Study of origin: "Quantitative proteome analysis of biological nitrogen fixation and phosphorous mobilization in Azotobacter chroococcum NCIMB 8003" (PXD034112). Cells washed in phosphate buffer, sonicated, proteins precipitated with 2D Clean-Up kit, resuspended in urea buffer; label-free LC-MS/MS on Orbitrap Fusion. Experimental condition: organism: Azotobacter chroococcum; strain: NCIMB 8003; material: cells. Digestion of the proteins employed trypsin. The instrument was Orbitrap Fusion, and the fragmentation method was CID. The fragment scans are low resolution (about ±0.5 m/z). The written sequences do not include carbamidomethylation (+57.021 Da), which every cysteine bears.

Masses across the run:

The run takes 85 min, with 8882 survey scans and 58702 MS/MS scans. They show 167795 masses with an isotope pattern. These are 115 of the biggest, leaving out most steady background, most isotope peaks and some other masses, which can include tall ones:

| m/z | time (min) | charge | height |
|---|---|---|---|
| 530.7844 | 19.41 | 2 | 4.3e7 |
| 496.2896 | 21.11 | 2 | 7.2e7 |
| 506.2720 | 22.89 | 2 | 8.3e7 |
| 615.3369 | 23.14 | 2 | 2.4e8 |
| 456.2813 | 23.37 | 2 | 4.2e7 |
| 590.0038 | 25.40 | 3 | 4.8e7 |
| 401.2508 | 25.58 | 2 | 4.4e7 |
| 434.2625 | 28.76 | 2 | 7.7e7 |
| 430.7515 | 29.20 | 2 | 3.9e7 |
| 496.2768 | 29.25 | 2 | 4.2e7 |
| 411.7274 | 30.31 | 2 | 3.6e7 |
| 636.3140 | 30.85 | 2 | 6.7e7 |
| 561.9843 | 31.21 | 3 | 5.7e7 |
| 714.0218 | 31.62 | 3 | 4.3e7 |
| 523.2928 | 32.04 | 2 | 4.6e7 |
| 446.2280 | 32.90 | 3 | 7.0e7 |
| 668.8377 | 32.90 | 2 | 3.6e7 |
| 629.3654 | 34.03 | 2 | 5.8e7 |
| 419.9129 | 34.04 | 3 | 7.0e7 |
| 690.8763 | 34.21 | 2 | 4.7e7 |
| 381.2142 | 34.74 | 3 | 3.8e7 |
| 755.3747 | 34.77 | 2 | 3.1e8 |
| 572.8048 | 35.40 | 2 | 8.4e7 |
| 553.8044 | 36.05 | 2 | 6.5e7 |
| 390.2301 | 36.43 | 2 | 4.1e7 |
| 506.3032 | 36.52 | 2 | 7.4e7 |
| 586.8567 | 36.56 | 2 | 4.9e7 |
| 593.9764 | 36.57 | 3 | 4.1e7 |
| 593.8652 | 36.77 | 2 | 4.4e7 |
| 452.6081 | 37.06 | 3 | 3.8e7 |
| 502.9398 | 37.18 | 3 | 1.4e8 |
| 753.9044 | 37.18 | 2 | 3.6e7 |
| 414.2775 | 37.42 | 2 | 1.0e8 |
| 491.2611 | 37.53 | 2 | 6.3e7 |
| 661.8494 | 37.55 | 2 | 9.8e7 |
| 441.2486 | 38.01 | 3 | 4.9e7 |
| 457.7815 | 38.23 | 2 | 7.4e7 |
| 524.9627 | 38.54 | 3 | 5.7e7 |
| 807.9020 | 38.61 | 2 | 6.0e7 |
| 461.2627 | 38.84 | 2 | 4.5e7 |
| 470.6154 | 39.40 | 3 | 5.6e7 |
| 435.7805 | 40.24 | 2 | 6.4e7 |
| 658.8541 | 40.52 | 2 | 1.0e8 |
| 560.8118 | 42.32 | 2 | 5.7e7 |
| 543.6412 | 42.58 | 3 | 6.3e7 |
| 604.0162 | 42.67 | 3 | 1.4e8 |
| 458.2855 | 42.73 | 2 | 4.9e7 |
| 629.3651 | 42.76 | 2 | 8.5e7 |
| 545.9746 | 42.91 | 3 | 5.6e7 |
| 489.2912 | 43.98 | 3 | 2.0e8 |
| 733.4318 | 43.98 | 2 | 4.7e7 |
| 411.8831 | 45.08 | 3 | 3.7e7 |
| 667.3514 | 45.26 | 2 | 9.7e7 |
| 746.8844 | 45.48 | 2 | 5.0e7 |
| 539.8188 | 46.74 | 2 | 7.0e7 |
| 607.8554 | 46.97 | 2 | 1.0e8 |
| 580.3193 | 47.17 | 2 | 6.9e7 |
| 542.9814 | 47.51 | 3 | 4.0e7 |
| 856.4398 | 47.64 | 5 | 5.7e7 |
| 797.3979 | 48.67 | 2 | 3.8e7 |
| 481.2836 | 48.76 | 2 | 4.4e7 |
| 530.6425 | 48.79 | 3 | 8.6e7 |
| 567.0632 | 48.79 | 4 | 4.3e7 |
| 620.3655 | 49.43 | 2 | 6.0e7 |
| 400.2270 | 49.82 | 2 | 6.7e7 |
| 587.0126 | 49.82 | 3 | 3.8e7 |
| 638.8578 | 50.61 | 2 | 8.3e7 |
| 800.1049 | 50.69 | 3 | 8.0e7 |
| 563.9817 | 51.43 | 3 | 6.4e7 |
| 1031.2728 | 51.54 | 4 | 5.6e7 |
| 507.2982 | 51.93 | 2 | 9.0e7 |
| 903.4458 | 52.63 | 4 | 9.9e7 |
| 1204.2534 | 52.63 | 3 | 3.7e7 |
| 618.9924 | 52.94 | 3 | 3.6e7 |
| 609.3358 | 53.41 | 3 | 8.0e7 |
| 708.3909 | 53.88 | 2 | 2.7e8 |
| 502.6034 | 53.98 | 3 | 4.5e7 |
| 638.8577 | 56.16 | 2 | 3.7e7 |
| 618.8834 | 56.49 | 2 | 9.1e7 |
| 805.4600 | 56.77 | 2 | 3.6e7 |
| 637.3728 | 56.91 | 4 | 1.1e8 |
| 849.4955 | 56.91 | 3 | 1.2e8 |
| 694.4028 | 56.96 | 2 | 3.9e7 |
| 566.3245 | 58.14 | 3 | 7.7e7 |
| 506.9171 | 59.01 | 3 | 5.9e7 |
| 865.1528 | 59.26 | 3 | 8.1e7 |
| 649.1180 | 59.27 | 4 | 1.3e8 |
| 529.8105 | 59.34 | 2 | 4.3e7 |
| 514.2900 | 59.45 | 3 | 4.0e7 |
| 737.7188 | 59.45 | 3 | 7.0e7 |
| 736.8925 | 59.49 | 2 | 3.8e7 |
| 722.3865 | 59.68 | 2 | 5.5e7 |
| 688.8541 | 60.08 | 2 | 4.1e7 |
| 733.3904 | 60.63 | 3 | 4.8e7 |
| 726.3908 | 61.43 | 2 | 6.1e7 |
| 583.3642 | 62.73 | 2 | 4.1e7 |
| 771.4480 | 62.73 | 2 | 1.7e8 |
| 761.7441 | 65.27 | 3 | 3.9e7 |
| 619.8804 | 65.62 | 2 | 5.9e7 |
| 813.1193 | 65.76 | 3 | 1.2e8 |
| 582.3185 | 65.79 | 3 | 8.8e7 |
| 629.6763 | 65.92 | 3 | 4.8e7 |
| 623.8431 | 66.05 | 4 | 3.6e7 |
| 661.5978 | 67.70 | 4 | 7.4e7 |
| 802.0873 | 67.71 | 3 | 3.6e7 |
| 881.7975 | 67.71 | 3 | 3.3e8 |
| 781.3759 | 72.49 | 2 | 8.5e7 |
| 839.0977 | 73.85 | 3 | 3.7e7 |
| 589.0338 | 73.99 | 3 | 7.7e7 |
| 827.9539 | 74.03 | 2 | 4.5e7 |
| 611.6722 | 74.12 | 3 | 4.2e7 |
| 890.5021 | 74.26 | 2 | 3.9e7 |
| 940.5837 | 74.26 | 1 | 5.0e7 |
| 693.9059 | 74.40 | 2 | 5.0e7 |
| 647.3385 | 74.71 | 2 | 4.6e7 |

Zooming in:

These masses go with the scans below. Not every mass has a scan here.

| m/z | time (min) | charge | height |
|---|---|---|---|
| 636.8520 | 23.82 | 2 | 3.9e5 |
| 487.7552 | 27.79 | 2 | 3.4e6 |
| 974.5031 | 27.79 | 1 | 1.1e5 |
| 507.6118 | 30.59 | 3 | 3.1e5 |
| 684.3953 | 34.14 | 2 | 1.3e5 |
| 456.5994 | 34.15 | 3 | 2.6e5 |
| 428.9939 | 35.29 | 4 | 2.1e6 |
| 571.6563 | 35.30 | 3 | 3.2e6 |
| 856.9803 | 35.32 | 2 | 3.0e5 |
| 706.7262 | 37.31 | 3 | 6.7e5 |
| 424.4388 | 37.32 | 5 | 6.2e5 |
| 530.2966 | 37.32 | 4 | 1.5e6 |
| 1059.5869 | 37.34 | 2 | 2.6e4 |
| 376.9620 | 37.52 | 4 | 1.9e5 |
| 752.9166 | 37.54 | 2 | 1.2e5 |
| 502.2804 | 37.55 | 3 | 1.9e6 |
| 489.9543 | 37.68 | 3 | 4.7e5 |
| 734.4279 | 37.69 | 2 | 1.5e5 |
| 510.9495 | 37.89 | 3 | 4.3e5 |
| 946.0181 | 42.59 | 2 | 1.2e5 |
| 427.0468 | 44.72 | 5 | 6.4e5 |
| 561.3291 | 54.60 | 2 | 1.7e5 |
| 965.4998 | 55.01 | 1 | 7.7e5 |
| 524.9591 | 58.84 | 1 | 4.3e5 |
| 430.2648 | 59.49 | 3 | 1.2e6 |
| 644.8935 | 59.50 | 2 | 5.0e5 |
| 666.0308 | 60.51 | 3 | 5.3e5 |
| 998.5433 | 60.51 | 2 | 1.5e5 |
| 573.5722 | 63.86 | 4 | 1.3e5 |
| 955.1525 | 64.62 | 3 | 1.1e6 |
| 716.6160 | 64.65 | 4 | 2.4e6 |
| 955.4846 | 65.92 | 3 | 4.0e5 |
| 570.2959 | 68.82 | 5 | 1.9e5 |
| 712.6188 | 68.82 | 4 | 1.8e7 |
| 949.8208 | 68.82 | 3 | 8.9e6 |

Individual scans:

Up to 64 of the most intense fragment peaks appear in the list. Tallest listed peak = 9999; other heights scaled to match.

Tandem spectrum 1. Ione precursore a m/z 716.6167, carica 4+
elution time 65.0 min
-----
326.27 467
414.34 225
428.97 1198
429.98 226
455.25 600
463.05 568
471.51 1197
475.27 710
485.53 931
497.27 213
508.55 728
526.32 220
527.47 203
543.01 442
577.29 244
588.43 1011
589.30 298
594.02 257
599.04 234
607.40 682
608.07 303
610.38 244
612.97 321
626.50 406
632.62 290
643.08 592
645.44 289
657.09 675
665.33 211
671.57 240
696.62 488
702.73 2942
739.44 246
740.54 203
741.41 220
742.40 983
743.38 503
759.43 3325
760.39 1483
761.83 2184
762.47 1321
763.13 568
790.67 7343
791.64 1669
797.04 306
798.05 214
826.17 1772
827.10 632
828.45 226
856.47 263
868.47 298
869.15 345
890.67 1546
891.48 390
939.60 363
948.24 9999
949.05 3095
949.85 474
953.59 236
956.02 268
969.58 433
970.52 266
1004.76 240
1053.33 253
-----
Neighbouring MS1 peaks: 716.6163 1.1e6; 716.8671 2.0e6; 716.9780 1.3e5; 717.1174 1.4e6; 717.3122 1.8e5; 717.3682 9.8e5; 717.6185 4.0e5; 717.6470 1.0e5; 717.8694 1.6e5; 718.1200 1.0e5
Proposed peptide: IM[+15.9949]DVLGNPIDEAGPIGEEERWTIHR, 0.99
Matched peaks: 428.97 is b8 2+; 475.27 is b4; 485.53 is b9 2+; 526.32 is y4; 588.43 is b5; 589.30 is b5 iso1; 645.44 is b6; 702.73 is y18 3+; 741.41 is b7-H2O; 742.40 is b7-NH3; 743.38 is b7-NH3 iso1; 759.43 is b7; 760.39 is b7 iso1; 761.83 is y12 2+; 790.67 is y13 2+; 826.17 is y14 2+; 856.47 is b8; 868.47 is y6; 890.67 is y15 2+; 948.24 is y16 2+; 969.58 is b9; 970.52 is b9 iso1

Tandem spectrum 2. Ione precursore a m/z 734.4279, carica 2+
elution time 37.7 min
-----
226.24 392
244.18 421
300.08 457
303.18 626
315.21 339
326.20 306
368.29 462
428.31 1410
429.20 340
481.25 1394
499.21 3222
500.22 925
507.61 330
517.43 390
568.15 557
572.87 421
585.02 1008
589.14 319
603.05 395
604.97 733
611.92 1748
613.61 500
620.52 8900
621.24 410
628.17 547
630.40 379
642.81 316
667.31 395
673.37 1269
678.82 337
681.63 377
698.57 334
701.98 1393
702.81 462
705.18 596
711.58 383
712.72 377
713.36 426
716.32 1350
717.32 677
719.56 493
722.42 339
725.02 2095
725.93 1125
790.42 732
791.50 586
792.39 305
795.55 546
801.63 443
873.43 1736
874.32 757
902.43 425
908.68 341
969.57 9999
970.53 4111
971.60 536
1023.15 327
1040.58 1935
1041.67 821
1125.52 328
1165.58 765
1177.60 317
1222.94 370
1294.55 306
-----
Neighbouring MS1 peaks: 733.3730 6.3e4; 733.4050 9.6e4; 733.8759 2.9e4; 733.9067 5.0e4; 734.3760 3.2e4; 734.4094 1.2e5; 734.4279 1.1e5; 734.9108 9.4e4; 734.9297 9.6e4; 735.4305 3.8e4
Proposed peptide: IADKAPAGNLTLAGR, 0.99
Matched peaks: 300.08 is b3; 303.18 is y3; 428.31 is b4; 429.20 is b4 iso1; 481.25 is b5-H2O; 499.21 is b5; 500.22 is b5 iso1; 517.43 is y5; 585.02 is y12 2+; 630.40 is y6; 667.31 is b7; 969.57 is y10; 970.53 is y10 iso1; 1040.58 is y11; 1041.67 is y11 iso1; 1165.58 is b12

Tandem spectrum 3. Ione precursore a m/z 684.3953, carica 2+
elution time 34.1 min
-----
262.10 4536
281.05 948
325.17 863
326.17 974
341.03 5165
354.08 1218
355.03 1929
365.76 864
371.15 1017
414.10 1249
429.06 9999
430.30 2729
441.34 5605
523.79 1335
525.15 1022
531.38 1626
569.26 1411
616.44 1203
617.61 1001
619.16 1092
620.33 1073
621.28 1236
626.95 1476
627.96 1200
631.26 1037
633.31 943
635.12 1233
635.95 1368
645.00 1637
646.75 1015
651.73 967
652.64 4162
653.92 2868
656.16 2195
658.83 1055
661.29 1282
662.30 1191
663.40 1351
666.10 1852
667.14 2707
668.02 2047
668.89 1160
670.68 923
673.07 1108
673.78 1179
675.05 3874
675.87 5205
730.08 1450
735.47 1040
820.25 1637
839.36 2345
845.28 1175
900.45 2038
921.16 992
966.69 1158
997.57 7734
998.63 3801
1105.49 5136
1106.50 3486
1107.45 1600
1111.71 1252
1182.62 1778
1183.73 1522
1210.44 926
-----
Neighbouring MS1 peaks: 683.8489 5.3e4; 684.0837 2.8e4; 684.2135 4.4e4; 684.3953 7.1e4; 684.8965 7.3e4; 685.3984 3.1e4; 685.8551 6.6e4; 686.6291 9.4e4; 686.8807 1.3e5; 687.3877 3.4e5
Proposed peptide: GKANPGQVNELLK, 0.99
Matched peaks: 354.08 is b4-NH3; 371.15 is b4; 525.15 is b6; 616.44 is y5; 675.05 is prec-H2O 2+; 900.45 is y8; 997.57 is y9; 998.63 is y9 iso1; 1111.71 is y10; 1182.62 is y11; 1183.73 is y11 iso1

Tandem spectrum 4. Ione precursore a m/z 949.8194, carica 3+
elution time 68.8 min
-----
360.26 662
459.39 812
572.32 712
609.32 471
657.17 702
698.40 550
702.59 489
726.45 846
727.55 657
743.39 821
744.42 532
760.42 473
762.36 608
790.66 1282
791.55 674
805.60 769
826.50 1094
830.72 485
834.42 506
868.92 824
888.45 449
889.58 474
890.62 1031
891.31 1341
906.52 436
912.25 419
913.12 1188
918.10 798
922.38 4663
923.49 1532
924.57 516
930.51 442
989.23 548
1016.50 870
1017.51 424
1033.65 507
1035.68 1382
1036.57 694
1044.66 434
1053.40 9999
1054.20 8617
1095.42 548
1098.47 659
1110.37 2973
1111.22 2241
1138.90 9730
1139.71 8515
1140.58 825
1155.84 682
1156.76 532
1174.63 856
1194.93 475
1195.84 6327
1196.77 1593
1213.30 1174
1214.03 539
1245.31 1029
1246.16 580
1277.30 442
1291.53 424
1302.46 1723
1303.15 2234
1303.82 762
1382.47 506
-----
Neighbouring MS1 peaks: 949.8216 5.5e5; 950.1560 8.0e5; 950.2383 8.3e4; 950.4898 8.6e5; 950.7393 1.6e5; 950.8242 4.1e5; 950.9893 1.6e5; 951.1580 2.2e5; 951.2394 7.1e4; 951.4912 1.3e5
Relative to scan 1, the neutral mass is about 16.00 Da lighter. The peaks in common include that scan's y13 2+ and y15 2+. Shifted by that mass: that scan's b4 to 459.39, b5 to 572.32, b7 to 743.39.
Proposed peptide: IMDVLGNPIDEAGPIGEEERWTIHR, 0.90
Matched peaks: 360.26 is b3; 459.39 is b4; 572.32 is b5; 726.45 is b7-NH3; 743.39 is b7; 790.66 is y13 2+; 890.62 is y15 2+; 1053.40 is y18 2+; 1110.37 is y19 2+; 1138.90 is y20 2+; 1302.46 is y23 2+

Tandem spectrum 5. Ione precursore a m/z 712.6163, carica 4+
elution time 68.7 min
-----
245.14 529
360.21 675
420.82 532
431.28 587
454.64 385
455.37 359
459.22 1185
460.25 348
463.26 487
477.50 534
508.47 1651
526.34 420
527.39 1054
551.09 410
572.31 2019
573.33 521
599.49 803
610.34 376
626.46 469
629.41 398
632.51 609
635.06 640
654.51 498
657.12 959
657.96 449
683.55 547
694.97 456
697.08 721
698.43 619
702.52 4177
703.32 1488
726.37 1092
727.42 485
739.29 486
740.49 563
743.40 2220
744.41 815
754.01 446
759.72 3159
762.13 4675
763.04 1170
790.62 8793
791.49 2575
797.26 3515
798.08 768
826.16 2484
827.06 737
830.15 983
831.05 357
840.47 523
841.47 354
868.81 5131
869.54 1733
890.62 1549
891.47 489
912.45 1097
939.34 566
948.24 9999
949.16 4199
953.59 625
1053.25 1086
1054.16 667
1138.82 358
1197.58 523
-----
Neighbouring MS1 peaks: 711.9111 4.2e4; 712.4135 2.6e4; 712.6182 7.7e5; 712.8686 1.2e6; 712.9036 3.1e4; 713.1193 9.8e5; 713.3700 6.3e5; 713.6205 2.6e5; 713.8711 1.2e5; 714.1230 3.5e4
The same neutral mass as scan 4, at another charge and at about the same time. The peaks in common include scan 4's b3, b4, b5, b7, y13 2+, y15 2+, y18 2+ and y20 2+.
Proposed peptide: IMDVLGNPIDEAGPIGEEERWTIHR, 0.99
Matched peaks: 245.14 is b2; 360.21 is b3; 459.22 is b4; 460.25 is b4 iso1; 508.47 is y12 3+ or y4-H2O; 526.34 is y4; 527.39 is y13 3+; 572.31 is b5; 573.33 is b5 iso1; 599.49 is b11 2+; 629.41 is b6; 635.06 is b12 2+; 657.12 is y10 2+; 702.52 is y18 3+; 726.37 is b7-NH3; 727.42 is b7-NH3 iso1; 743.40 is b7; 744.41 is b7 iso1; 759.72 is y20 3+ or b15-H2O 2+; 762.13 is y12 2+; 790.62 is y13 2+; 797.26 is b16 2+ or y21 3+; 826.16 is y14 2+; 830.15 is y22 3+; 840.47 is b8; 841.47 is b8 iso1; 868.81 is y23 3+ or y6; 890.62 is y15 2+; 912.45 is y24 3+; 948.24 is y16 2+; 953.59 is b9; 1053.25 is y18 2+; 1138.82 is y20 2+; 1197.58 is b11

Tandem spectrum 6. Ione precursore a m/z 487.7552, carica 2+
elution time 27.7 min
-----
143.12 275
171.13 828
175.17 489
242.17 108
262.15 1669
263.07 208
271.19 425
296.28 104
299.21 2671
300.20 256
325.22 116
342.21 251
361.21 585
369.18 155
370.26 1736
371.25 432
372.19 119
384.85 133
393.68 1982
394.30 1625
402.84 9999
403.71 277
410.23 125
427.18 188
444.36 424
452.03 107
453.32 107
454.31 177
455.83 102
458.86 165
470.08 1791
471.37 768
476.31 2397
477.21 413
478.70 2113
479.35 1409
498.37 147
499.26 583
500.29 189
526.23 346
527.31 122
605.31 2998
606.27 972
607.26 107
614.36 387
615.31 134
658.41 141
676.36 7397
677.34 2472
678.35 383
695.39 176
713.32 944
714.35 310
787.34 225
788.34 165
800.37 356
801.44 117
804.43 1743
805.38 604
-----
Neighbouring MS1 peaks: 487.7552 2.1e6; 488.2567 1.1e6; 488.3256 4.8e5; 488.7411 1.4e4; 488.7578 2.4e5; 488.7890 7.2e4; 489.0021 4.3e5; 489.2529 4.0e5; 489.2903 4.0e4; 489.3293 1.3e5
Proposed peptide: GLQAEDVSR, 0.99
Matched peaks: 143.12 is a2; 171.13 is b2; 175.17 is y1; 262.15 is y2; 271.19 is a3; 299.21 is b3; 342.21 is a4; 361.21 is y3; 370.26 is b4; 371.25 is b4 iso1; 393.68 is y7-H2O 2+; 402.84 is y7 2+; 471.37 is a5; 476.31 is y4; 477.21 is y4 iso1; 478.70 is prec-H2O 2+; 499.26 is b5; 500.29 is b5 iso1; 605.31 is y5; 606.27 is y5 iso1; 614.36 is b6; 615.31 is b6 iso1; 676.36 is y6; 677.34 is y6 iso1; 713.32 is b7; 714.35 is b7 iso1; 787.34 is y7-NH3; 800.37 is b8; 801.44 is b8 iso1; 804.43 is y7; 805.38 is y7 iso1

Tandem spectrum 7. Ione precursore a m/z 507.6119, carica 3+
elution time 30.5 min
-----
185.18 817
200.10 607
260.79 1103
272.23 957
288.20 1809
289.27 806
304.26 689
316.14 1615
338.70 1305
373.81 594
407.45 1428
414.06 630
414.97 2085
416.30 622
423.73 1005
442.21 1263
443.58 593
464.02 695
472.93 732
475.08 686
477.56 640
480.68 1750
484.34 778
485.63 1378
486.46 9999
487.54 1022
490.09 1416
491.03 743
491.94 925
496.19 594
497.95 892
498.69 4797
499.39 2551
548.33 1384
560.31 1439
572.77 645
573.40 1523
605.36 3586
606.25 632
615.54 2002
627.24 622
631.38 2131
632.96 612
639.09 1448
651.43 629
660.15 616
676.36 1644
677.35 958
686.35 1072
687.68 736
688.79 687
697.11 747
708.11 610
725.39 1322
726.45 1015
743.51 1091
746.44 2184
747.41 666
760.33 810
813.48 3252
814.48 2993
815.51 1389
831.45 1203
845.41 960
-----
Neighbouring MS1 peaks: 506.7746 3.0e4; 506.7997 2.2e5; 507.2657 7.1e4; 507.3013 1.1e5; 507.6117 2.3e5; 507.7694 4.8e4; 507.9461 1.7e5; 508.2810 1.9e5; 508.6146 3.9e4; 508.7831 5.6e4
Proposed peptide: RM[+15.9949]PFQVDNTLRK, 0.99
Matched peaks: 304.26 is b2; 338.70 is b5 2+; 373.81 is y6 2+; 416.30 is y3; 423.73 is y7 2+; 499.39 is y4-H2O; 548.33 is b4; 631.38 is y5; 676.36 is b5; 677.35 is b5 iso1; 746.44 is y6; 747.41 is y6 iso1; 845.41 is y7

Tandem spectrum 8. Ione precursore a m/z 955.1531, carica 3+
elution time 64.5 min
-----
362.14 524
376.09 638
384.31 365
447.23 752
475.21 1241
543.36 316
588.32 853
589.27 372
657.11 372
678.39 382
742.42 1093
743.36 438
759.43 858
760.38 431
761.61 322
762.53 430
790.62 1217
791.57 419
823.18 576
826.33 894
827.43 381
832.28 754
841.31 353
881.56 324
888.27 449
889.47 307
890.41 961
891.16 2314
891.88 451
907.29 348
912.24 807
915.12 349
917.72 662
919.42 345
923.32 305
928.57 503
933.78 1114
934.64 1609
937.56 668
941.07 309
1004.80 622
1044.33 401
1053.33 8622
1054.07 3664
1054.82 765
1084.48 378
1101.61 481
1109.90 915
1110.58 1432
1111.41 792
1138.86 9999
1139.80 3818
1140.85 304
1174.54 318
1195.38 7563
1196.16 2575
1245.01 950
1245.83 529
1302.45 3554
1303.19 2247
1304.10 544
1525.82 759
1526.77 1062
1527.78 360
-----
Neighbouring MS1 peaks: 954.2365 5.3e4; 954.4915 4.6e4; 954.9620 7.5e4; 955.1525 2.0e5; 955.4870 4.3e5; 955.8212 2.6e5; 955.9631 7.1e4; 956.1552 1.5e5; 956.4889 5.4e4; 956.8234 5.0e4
The same neutral mass as scan 1, in a different charge state and at about the same time. Shared peaks include scan 1's b4, b5, b7, y13 2+, y14 2+ and y15 2+.
Proposed peptide: IM[+15.9949]DVLGNPIDEAGPIGEEERWTIHR, 0.99
Matched peaks: 376.09 is b3; 475.21 is b4; 588.32 is b5; 589.27 is b5 iso1; 742.42 is b7-NH3; 743.36 is b7-NH3 iso1; 759.43 is b7; 760.38 is b7 iso1; 790.62 is y13 2+; 826.33 is y14 2+; 890.41 is y15 2+; 933.78 is b18 2+; 1004.80 is y17 2+; 1053.33 is y18 2+; 1084.48 is b10; 1109.90 is y19 2+; 1138.86 is y20 2+; 1195.38 is y21 2+; 1245.01 is y22 2+; 1302.45 is y23 2+

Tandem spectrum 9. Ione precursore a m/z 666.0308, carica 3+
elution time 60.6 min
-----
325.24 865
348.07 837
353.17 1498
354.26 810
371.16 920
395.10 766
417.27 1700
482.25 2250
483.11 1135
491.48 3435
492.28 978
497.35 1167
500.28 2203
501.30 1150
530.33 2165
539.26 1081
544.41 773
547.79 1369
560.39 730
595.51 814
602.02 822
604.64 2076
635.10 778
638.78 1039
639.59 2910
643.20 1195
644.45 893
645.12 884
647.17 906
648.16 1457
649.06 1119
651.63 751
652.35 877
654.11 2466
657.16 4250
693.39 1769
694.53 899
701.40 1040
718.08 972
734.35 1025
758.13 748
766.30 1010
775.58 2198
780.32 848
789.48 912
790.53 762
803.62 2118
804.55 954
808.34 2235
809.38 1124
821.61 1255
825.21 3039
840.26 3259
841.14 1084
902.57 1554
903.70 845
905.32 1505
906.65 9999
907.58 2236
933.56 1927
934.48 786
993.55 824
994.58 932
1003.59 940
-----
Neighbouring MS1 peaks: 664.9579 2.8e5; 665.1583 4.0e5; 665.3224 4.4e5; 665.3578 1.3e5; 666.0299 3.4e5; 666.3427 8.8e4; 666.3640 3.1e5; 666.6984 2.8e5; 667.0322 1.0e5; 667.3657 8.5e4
Proposed peptide: LAYVDKVLTGQDYLNGAR, 0.99
Matched peaks: 395.10 is b7 2+; 417.27 is y4; 497.35 is y9 2+; 530.33 is y5; 547.79 is y10 2+; 652.35 is b12 2+; 654.11 is y12 2+; 693.39 is y6; 694.53 is y6 iso1; 718.08 is y13 2+; 734.35 is b13 2+; 775.58 is y14 2+; 789.48 is b7; 808.34 is y7; 809.38 is y7 iso1; 825.21 is y15 2+; 902.57 is b8; 903.70 is b8 iso1; 906.65 is y16 2+; 993.55 is y9; 1003.59 is b9

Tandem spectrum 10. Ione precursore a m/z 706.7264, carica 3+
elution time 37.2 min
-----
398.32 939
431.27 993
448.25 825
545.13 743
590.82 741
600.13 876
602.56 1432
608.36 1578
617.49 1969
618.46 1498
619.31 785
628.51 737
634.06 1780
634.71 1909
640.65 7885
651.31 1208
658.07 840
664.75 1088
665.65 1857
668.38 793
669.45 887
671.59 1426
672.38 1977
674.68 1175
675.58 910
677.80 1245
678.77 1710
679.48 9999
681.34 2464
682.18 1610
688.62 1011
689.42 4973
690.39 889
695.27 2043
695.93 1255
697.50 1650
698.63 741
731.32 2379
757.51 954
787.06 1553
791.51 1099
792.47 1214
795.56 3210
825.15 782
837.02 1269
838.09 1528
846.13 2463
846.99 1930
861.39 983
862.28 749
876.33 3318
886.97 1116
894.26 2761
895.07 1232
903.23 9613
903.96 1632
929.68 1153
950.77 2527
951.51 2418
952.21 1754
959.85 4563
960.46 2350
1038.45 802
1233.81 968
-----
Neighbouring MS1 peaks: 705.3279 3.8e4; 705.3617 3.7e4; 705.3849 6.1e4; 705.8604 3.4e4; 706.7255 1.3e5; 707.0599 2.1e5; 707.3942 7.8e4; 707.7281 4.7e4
Proposed peptide: SLINTEVKPFKATAYHNGK, 0.99
Matched peaks: 431.27 is y8 2+; 602.56 is y16 3+; 617.49 is y11 2+; 664.75 is b12 2+; 681.34 is y12 2+; 689.42 is y6; 690.39 is y6 iso1; 731.32 is y13 2+; 757.51 is b7; 795.56 is y14 2+; 846.13 is y15 2+; 861.39 is y8; 903.23 is y16 2+; 959.85 is y17 2+; 1233.81 is y11

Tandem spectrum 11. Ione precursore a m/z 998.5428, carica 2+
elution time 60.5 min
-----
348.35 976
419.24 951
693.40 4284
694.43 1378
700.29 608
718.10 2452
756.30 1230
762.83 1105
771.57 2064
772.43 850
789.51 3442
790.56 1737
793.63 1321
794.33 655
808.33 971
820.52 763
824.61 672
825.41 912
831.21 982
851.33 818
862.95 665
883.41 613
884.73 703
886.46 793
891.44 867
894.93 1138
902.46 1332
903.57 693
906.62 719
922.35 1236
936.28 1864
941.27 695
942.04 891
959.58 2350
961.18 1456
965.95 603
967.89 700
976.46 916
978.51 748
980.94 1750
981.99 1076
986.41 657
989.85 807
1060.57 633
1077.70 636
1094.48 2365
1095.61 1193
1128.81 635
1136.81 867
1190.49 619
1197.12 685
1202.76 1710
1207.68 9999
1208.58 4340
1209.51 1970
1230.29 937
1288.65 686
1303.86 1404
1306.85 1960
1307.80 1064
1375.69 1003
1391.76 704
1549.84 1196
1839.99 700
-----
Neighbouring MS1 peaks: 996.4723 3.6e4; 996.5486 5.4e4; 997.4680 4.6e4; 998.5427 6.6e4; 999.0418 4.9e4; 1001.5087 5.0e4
The same neutral mass as scan 9, at another charge and at about the same time. Recurring here: that scan's b7, b8, y6, y7, y13 2+, y15 2+ and y16 2+.
Proposed peptide: LAYVDKVLTGQDYLNGAR, 0.99
Matched peaks: 348.35 is b3; 419.24 is a4; 693.40 is y6; 694.43 is y6 iso1; 718.10 is y13 2+; 771.57 is b7-H2O; 789.51 is b7; 790.56 is b7 iso1; 808.33 is y7; 825.41 is y15 2+; 884.73 is b8-H2O; 902.46 is b8; 903.57 is b8 iso1; 906.62 is y16 2+; 936.28 is y8; 942.04 is y17 2+; 976.46 is y9-NH3; 986.41 is b9-NH3; 989.85 is prec-H2O 2+; 1060.57 is b10; 1077.70 is y10-NH3; 1094.48 is y10; 1095.61 is y10 iso1; 1190.49 is y11-NH3; 1207.68 is y11; 1208.58 is y11 iso1; 1288.65 is y12-H2O; 1303.86 is b12; 1306.85 is y12; 1307.80 is y12 iso1; 1549.84 is y14

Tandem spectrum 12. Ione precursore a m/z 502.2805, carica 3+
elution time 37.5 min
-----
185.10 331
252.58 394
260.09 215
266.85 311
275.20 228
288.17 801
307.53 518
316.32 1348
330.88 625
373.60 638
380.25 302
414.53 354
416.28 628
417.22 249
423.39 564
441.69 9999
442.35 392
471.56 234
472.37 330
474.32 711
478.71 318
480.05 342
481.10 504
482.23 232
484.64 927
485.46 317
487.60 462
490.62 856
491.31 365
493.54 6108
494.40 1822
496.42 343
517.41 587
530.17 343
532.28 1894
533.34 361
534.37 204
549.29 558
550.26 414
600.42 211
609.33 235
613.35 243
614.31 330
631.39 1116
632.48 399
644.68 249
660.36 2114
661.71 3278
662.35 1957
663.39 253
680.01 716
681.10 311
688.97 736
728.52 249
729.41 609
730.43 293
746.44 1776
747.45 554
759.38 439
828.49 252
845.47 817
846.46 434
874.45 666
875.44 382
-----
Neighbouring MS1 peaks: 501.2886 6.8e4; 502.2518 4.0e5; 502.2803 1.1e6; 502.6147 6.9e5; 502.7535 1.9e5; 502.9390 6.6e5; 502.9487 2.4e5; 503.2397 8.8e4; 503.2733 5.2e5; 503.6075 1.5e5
Relative to scan 7, this peptide measures about 15.99 Da lighter. Shared peaks include scan 7's y3, y5, y6, y7 and y7 2+. Moved by the same mass: that scan's b2 to 288.17, b4 to 532.28, b5 to 660.36.
Proposed peptide: RMPFQVDNTLRK, 0.99
Matched peaks: 288.17 is b2; 316.32 is y5 2+; 380.25 is b6 2+; 416.28 is y3; 417.22 is y3 iso1; 423.39 is y7 2+; 517.41 is y4; 532.28 is b4; 533.34 is b4 iso1; 609.33 is y10 2+; 613.35 is y5-H2O; 631.39 is y5; 632.48 is y5 iso1; 660.36 is b5; 746.44 is y6; 747.45 is y6 iso1; 759.38 is b6; 845.47 is y7; 846.46 is y7 iso1; 874.45 is b7; 875.44 is b7 iso1

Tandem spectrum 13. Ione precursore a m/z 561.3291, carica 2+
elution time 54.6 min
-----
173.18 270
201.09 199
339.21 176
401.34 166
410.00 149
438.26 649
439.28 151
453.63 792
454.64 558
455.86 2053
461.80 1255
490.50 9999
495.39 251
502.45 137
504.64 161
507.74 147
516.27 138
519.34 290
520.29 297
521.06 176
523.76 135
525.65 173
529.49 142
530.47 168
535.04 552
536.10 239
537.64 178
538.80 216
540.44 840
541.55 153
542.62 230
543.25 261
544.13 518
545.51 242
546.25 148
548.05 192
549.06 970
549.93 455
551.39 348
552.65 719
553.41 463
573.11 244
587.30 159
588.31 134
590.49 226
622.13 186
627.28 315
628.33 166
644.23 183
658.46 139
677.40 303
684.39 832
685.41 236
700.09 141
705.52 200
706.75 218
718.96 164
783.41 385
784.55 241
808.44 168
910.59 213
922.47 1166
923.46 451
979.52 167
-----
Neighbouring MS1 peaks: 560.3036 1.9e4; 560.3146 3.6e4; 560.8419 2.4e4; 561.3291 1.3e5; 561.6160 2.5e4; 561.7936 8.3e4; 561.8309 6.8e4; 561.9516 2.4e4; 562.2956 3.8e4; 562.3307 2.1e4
Proposed peptide: AAPVVGYFVAK, 0.99
Matched peaks: 438.26 is b5; 439.28 is b5 iso1; 490.50 is y9 2+; 495.39 is b6; 627.28 is y5; 628.33 is y5 iso1; 684.39 is y6; 685.41 is y6 iso1; 783.41 is y7; 784.55 is y7 iso1

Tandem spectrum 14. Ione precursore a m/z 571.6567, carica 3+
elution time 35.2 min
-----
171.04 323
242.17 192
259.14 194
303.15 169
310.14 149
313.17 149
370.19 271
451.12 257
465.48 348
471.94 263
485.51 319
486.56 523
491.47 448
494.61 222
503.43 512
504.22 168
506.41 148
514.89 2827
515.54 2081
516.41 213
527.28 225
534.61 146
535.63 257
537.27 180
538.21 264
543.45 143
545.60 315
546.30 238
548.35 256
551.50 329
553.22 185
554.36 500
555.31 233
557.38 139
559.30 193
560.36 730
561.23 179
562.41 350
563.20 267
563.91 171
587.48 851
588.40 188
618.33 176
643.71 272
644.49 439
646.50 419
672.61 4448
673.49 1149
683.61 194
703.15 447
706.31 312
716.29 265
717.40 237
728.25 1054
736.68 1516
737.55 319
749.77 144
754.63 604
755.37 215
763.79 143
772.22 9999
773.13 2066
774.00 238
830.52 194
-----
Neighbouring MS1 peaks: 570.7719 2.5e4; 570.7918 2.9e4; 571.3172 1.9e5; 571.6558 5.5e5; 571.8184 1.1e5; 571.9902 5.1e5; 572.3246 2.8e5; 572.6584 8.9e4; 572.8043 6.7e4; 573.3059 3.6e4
Proposed peptide: AVAQGIEDAIGKKEQR, 0.99
Matched peaks: 171.04 is b2; 370.19 is b4; 560.36 is y4; 561.23 is y4 iso1; 587.48 is y10 2+; 672.61 is y12 2+; 728.25 is y6-NH3 or y13-NH3 2+; 736.68 is y13 2+; 772.22 is y14 2+

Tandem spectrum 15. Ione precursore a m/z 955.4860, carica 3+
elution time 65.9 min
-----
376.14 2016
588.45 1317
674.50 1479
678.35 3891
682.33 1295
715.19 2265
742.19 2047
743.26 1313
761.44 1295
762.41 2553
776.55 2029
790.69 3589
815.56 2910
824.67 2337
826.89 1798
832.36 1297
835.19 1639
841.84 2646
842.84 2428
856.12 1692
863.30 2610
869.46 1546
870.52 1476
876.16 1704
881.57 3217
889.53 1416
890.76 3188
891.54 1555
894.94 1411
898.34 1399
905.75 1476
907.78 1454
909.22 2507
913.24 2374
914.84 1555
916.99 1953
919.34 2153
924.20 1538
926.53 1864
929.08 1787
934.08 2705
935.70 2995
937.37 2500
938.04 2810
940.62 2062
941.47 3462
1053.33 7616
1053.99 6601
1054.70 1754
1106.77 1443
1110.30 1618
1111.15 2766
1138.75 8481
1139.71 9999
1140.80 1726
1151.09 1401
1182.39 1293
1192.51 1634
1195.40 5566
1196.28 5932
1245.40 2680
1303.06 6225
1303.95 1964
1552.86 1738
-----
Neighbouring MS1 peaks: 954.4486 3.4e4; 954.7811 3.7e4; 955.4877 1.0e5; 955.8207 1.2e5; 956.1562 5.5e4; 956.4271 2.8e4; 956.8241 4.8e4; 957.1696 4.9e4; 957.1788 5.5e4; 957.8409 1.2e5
Proposed peptide: IM[+15.9949]DVLGNPIDEAGPIGEEERWTIHR isolated at M+1, 0.70; IM[+15.9949]DVLGN[+0.9840]PIDEAGPIGEEERWTIHR, 0.20
Matched peaks, assuming the first: 376.14 is b3; 588.45 is b5; 776.55 is b15 2+; 790.69 is y13 2+; 869.46 is b17 2+; 881.57 is y15-H2O 2+; 890.76 is y15 2+; 934.08 is b18 2+; 941.47 is a9; 1053.33 is y18 2+; 1110.30 is y19 2+; 1138.75 is y20 2+; 1195.40 is y21 2+

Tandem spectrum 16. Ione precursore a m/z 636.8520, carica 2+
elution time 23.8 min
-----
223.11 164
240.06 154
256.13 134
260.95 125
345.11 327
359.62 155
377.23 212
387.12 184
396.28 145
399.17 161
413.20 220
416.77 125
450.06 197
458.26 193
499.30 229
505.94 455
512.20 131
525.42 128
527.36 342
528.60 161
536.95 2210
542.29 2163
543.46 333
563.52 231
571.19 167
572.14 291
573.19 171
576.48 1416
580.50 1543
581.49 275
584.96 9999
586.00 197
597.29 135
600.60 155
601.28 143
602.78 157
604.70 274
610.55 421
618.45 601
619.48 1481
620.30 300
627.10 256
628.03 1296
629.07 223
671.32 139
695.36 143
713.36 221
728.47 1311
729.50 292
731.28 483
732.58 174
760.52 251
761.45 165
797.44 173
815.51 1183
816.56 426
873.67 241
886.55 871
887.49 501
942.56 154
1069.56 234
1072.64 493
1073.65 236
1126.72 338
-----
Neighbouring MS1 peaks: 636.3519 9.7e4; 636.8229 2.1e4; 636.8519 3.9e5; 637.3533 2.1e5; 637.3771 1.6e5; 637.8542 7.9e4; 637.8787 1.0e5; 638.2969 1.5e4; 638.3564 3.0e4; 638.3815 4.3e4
Proposed peptide: LSGEASGEPLKGK, 0.99
Matched peaks: 499.30 is y10-H2O 2+; 527.36 is b6-H2O; 536.95 is y11 2+; 542.29 is y5; 543.46 is y5 iso1; 580.50 is y12 2+; 628.03 is prec-H2O 2+; 713.36 is b8-H2O; 728.47 is y7; 729.50 is y7 iso1; 731.28 is b8; 815.51 is y8; 816.56 is y8 iso1; 886.55 is y9; 887.49 is y9 iso1; 1069.56 is b11; 1072.64 is y11; 1073.65 is y11 iso1; 1126.72 is b12

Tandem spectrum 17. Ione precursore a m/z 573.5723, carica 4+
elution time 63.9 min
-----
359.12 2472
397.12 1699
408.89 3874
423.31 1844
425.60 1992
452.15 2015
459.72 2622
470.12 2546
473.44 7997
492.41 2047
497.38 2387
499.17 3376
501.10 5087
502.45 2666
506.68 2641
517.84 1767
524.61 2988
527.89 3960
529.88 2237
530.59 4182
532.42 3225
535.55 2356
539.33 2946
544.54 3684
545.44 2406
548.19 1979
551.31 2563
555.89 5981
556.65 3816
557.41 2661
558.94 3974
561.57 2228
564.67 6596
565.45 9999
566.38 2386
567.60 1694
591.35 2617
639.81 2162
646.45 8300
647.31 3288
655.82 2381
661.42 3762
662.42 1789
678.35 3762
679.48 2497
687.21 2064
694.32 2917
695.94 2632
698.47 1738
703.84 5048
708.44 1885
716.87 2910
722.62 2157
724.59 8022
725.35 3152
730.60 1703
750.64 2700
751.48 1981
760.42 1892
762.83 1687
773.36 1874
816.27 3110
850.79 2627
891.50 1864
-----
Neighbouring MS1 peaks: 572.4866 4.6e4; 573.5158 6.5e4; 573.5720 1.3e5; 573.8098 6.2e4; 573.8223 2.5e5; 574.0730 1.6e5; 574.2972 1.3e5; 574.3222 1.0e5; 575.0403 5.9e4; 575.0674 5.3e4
Proposed peptide: GGKVGLFGGAGVGKTVNMMELIR, 0.90
Matched peaks: 359.12 is b8 2+; 501.10 is b12 2+ or b17 3+; 530.59 is y4; 646.45 is y11 2+; 661.42 is y5; 662.42 is y5 iso1; 724.59 is y13 2+; 750.64 is b17 2+; 816.27 is b18 2+

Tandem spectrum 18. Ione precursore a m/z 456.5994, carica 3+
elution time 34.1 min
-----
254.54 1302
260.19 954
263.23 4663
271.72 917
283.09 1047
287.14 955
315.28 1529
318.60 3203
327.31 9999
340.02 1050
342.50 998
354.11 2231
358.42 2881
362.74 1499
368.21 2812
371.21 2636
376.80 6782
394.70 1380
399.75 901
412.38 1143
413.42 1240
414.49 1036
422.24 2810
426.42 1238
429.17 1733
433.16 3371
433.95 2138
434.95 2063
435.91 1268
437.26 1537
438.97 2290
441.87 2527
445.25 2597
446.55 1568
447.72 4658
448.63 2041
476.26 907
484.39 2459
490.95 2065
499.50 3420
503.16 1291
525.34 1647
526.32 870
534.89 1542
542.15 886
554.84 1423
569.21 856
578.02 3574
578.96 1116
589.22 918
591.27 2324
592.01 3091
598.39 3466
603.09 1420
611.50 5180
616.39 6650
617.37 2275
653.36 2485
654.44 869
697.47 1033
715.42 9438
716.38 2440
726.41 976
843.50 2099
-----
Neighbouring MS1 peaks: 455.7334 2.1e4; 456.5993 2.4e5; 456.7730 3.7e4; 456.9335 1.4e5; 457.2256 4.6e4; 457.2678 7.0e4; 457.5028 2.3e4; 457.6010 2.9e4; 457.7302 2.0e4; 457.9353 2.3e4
Same neutral mass as scan 3, at another charge and at about the same time. Shared peaks include that scan's b4, b6 and y5.
Proposed peptide: GKANPGQVNELLK, 0.99
Matched peaks: 260.19 is y2; 263.23 is b6 2+; 327.31 is b7 2+; 358.42 is y6 2+; 371.21 is b4; 376.80 is b8 2+; 422.24 is y7 2+; 499.50 is y9 2+; 525.34 is b6; 554.84 is b11 2+; 592.01 is y11 2+; 611.50 is b12 2+; 616.39 is y5; 617.37 is y5 iso1; 653.36 is b7; 654.44 is b7 iso1; 715.42 is y6; 716.38 is y6 iso1; 843.50 is y7

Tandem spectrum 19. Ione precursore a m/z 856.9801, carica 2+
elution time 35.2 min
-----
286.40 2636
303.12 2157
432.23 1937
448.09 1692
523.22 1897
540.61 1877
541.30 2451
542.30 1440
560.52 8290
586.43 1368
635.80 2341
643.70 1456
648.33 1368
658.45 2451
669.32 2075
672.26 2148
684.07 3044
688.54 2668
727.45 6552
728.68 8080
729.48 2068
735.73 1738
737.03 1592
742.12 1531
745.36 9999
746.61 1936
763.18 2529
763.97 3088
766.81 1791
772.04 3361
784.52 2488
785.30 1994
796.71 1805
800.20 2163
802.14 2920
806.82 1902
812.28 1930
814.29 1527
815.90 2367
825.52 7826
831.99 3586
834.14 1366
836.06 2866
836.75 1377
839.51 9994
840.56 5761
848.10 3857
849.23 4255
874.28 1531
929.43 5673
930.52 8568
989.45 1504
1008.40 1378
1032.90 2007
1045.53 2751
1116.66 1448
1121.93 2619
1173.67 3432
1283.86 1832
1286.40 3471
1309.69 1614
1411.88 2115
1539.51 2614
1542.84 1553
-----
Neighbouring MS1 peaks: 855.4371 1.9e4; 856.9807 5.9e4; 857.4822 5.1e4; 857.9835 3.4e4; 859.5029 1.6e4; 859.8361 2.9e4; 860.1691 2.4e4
Same neutral mass as scan 14, in a different charge state and at about the same time. Shared peaks include that scan's y4, y12 2+ and y14 2+.
Proposed peptide: AVAQGIEDAIGKKEQR, 0.99
Matched peaks: 303.12 is y2; 432.23 is y3; 523.22 is b6-NH3; 560.52 is y4; 669.32 is b7; 672.26 is y12 2+; 688.54 is y5; 727.45 is y6-H2O or y13-H2O 2+; 745.36 is y6; 772.04 is y14 2+; 784.52 is b8; 848.10 is prec-H2O 2+; 929.43 is y8; 1008.40 is b11-NH3; 1173.67 is y10; 1286.40 is y11; 1542.84 is y14

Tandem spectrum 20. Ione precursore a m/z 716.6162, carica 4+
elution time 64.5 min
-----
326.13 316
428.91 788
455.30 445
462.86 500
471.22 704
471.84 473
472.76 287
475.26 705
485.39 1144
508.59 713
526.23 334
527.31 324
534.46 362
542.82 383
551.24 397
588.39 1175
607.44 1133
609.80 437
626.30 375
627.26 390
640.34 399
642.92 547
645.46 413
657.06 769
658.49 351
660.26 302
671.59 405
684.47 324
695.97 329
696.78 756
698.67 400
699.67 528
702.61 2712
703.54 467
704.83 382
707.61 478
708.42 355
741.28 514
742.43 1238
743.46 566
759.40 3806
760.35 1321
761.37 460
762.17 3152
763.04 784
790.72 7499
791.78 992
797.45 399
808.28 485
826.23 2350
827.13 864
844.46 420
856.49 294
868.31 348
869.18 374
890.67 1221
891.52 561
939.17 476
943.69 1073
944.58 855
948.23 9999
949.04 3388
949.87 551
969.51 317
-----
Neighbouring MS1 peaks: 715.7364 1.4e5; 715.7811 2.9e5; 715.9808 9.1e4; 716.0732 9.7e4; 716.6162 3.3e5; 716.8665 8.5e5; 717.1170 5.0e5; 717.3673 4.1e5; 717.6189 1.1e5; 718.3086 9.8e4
The same neutral mass as scan 8, at another charge and at about the same time. Recurring here: scan 8's b4, b5, b7, y13 2+, y14 2+ and y15 2+.
Proposed peptide: IM[+15.9949]DVLGNPIDEAGPIGEEERWTIHR, 0.99
Matched peaks: 475.26 is b4; 485.39 is b9 2+; 526.23 is y4; 588.39 is b5; 607.44 is b11 2+; 645.46 is b6; 702.61 is y18 3+; 742.43 is b7-NH3; 743.46 is b7-NH3 iso1; 759.40 is b7; 760.35 is b7 iso1; 762.17 is y12 2+; 790.72 is y13 2+; 826.23 is y14 2+; 856.49 is b8; 890.67 is y15 2+; 948.23 is y16 2+; 969.51 is b9

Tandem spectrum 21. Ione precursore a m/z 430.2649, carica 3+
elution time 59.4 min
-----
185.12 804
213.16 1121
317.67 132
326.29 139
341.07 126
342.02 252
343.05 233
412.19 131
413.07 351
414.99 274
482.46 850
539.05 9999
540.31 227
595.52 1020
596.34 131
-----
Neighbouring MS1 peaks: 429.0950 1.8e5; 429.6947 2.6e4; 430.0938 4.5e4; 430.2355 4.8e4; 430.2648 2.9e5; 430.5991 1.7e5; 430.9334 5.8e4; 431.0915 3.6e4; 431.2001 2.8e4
Proposed peptide: VLIVDDAFRLK, 0.99
Matched peaks: 185.12 is a2; 213.16 is b2; 326.29 is b3; 482.46 is y8 2+; 539.05 is y9 2+; 540.31 is b5; 595.52 is y10 2+

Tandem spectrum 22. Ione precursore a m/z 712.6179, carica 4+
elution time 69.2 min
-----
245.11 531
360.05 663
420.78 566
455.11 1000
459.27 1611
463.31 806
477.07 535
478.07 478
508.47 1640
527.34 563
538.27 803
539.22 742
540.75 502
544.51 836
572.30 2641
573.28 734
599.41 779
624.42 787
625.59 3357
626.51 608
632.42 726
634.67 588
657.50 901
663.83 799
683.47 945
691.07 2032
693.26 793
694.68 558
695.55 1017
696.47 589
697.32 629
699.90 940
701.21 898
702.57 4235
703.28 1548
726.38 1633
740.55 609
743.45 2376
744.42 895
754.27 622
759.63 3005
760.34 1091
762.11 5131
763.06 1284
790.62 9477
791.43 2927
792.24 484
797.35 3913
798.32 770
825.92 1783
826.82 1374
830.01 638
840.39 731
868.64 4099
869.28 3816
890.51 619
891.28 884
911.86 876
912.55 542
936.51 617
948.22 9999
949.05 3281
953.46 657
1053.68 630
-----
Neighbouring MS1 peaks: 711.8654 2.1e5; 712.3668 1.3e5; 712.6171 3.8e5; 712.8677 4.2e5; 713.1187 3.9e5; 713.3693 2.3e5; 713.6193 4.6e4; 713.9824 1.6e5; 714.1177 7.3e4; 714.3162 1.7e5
Same neutral mass as scan 4, in a different charge state and at about the same time. Recurring here: that scan's b3, b4, b5, b7, y13 2+ and y15 2+.
Proposed peptide: IMDVLGNPIDEAGPIGEEERWTIHR, 0.99
Matched peaks: 245.11 is b2; 360.05 is b3; 459.27 is b4; 508.47 is y12 3+ or y4-H2O; 572.30 is b5; 573.28 is b5 iso1; 702.57 is y18 3+; 726.38 is b7-NH3; 743.45 is b7; 744.42 is b7 iso1; 759.63 is y20 3+ or b15-H2O 2+; 762.11 is y12 2+; 790.62 is y13 2+; 797.35 is b16 2+ or y21 3+; 825.92 is y14 2+; 840.39 is b8; 868.64 is y6; 890.51 is y15 2+; 936.51 is b9-NH3; 948.22 is y16 2+; 953.46 is b9

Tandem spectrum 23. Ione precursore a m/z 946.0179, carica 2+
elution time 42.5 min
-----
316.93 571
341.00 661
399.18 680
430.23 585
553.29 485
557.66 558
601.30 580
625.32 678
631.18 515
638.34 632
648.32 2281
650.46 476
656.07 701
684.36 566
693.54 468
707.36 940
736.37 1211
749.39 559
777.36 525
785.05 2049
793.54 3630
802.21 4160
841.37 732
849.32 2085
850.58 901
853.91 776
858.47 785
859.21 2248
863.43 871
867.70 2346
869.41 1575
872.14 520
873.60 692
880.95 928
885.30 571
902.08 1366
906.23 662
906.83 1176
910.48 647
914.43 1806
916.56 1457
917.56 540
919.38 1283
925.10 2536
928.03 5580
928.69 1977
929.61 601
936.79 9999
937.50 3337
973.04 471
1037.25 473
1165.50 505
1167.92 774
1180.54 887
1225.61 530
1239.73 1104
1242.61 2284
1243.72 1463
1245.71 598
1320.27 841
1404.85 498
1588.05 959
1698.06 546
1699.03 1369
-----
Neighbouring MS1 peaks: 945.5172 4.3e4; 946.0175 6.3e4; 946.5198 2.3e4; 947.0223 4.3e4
Proposed peptide: unknown

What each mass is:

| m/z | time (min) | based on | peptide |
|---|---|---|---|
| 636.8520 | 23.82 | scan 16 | LSGEASGEPLKGK |
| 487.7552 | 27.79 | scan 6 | GLQAEDVSR |
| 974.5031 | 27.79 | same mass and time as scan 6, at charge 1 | GLQAEDVSR |
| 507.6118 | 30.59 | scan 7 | RM[+15.9949]PFQVDNTLRK |
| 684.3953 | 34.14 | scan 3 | GKANPGQVNELLK |
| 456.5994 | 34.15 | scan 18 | GKANPGQVNELLK |
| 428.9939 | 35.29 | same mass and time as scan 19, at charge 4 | AVAQGIEDAIGKKEQR |
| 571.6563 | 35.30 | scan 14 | AVAQGIEDAIGKKEQR |
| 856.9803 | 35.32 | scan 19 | AVAQGIEDAIGKKEQR |
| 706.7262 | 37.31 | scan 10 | SLINTEVKPFKATAYHNGK |
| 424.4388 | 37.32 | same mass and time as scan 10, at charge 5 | SLINTEVKPFKATAYHNGK |
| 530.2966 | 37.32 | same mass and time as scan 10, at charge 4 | SLINTEVKPFKATAYHNGK |
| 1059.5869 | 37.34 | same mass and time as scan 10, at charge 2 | SLINTEVKPFKATAYHNGK |
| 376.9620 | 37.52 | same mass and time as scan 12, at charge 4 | RMPFQVDNTLRK |
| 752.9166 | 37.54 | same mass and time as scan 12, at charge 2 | RMPFQVDNTLRK |
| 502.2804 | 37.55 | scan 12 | RMPFQVDNTLRK |
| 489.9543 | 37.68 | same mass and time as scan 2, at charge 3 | IADKAPAGNLTLAGR |
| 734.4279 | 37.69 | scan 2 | IADKAPAGNLTLAGR |
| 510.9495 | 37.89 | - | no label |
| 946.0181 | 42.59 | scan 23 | no label |
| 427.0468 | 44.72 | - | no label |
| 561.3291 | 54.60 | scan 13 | AAPVVGYFVAK |
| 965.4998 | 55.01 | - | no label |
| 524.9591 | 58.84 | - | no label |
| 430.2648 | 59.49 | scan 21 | VLIVDDAFRLK |
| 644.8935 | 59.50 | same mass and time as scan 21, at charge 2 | VLIVDDAFRLK |
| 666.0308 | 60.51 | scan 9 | LAYVDKVLTGQDYLNGAR |
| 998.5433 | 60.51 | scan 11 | LAYVDKVLTGQDYLNGAR |
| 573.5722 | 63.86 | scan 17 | GGKVGLFGGAGVGKTVNMMELIR |
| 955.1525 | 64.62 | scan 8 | IM[+15.9949]DVLGNPIDEAGPIGEEERWTIHR |
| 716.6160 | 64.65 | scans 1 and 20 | IM[+15.9949]DVLGNPIDEAGPIGEEERWTIHR |
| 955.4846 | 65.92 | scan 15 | IM[+15.9949]DVLGNPIDEAGPIGEEERWTIHR isolated at M+1 (uncertain) |
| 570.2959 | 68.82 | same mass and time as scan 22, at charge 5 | IMDVLGNPIDEAGPIGEEERWTIHR |
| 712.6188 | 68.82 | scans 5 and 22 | IMDVLGNPIDEAGPIGEEERWTIHR |
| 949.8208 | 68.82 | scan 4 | IMDVLGNPIDEAGPIGEEERWTIHR |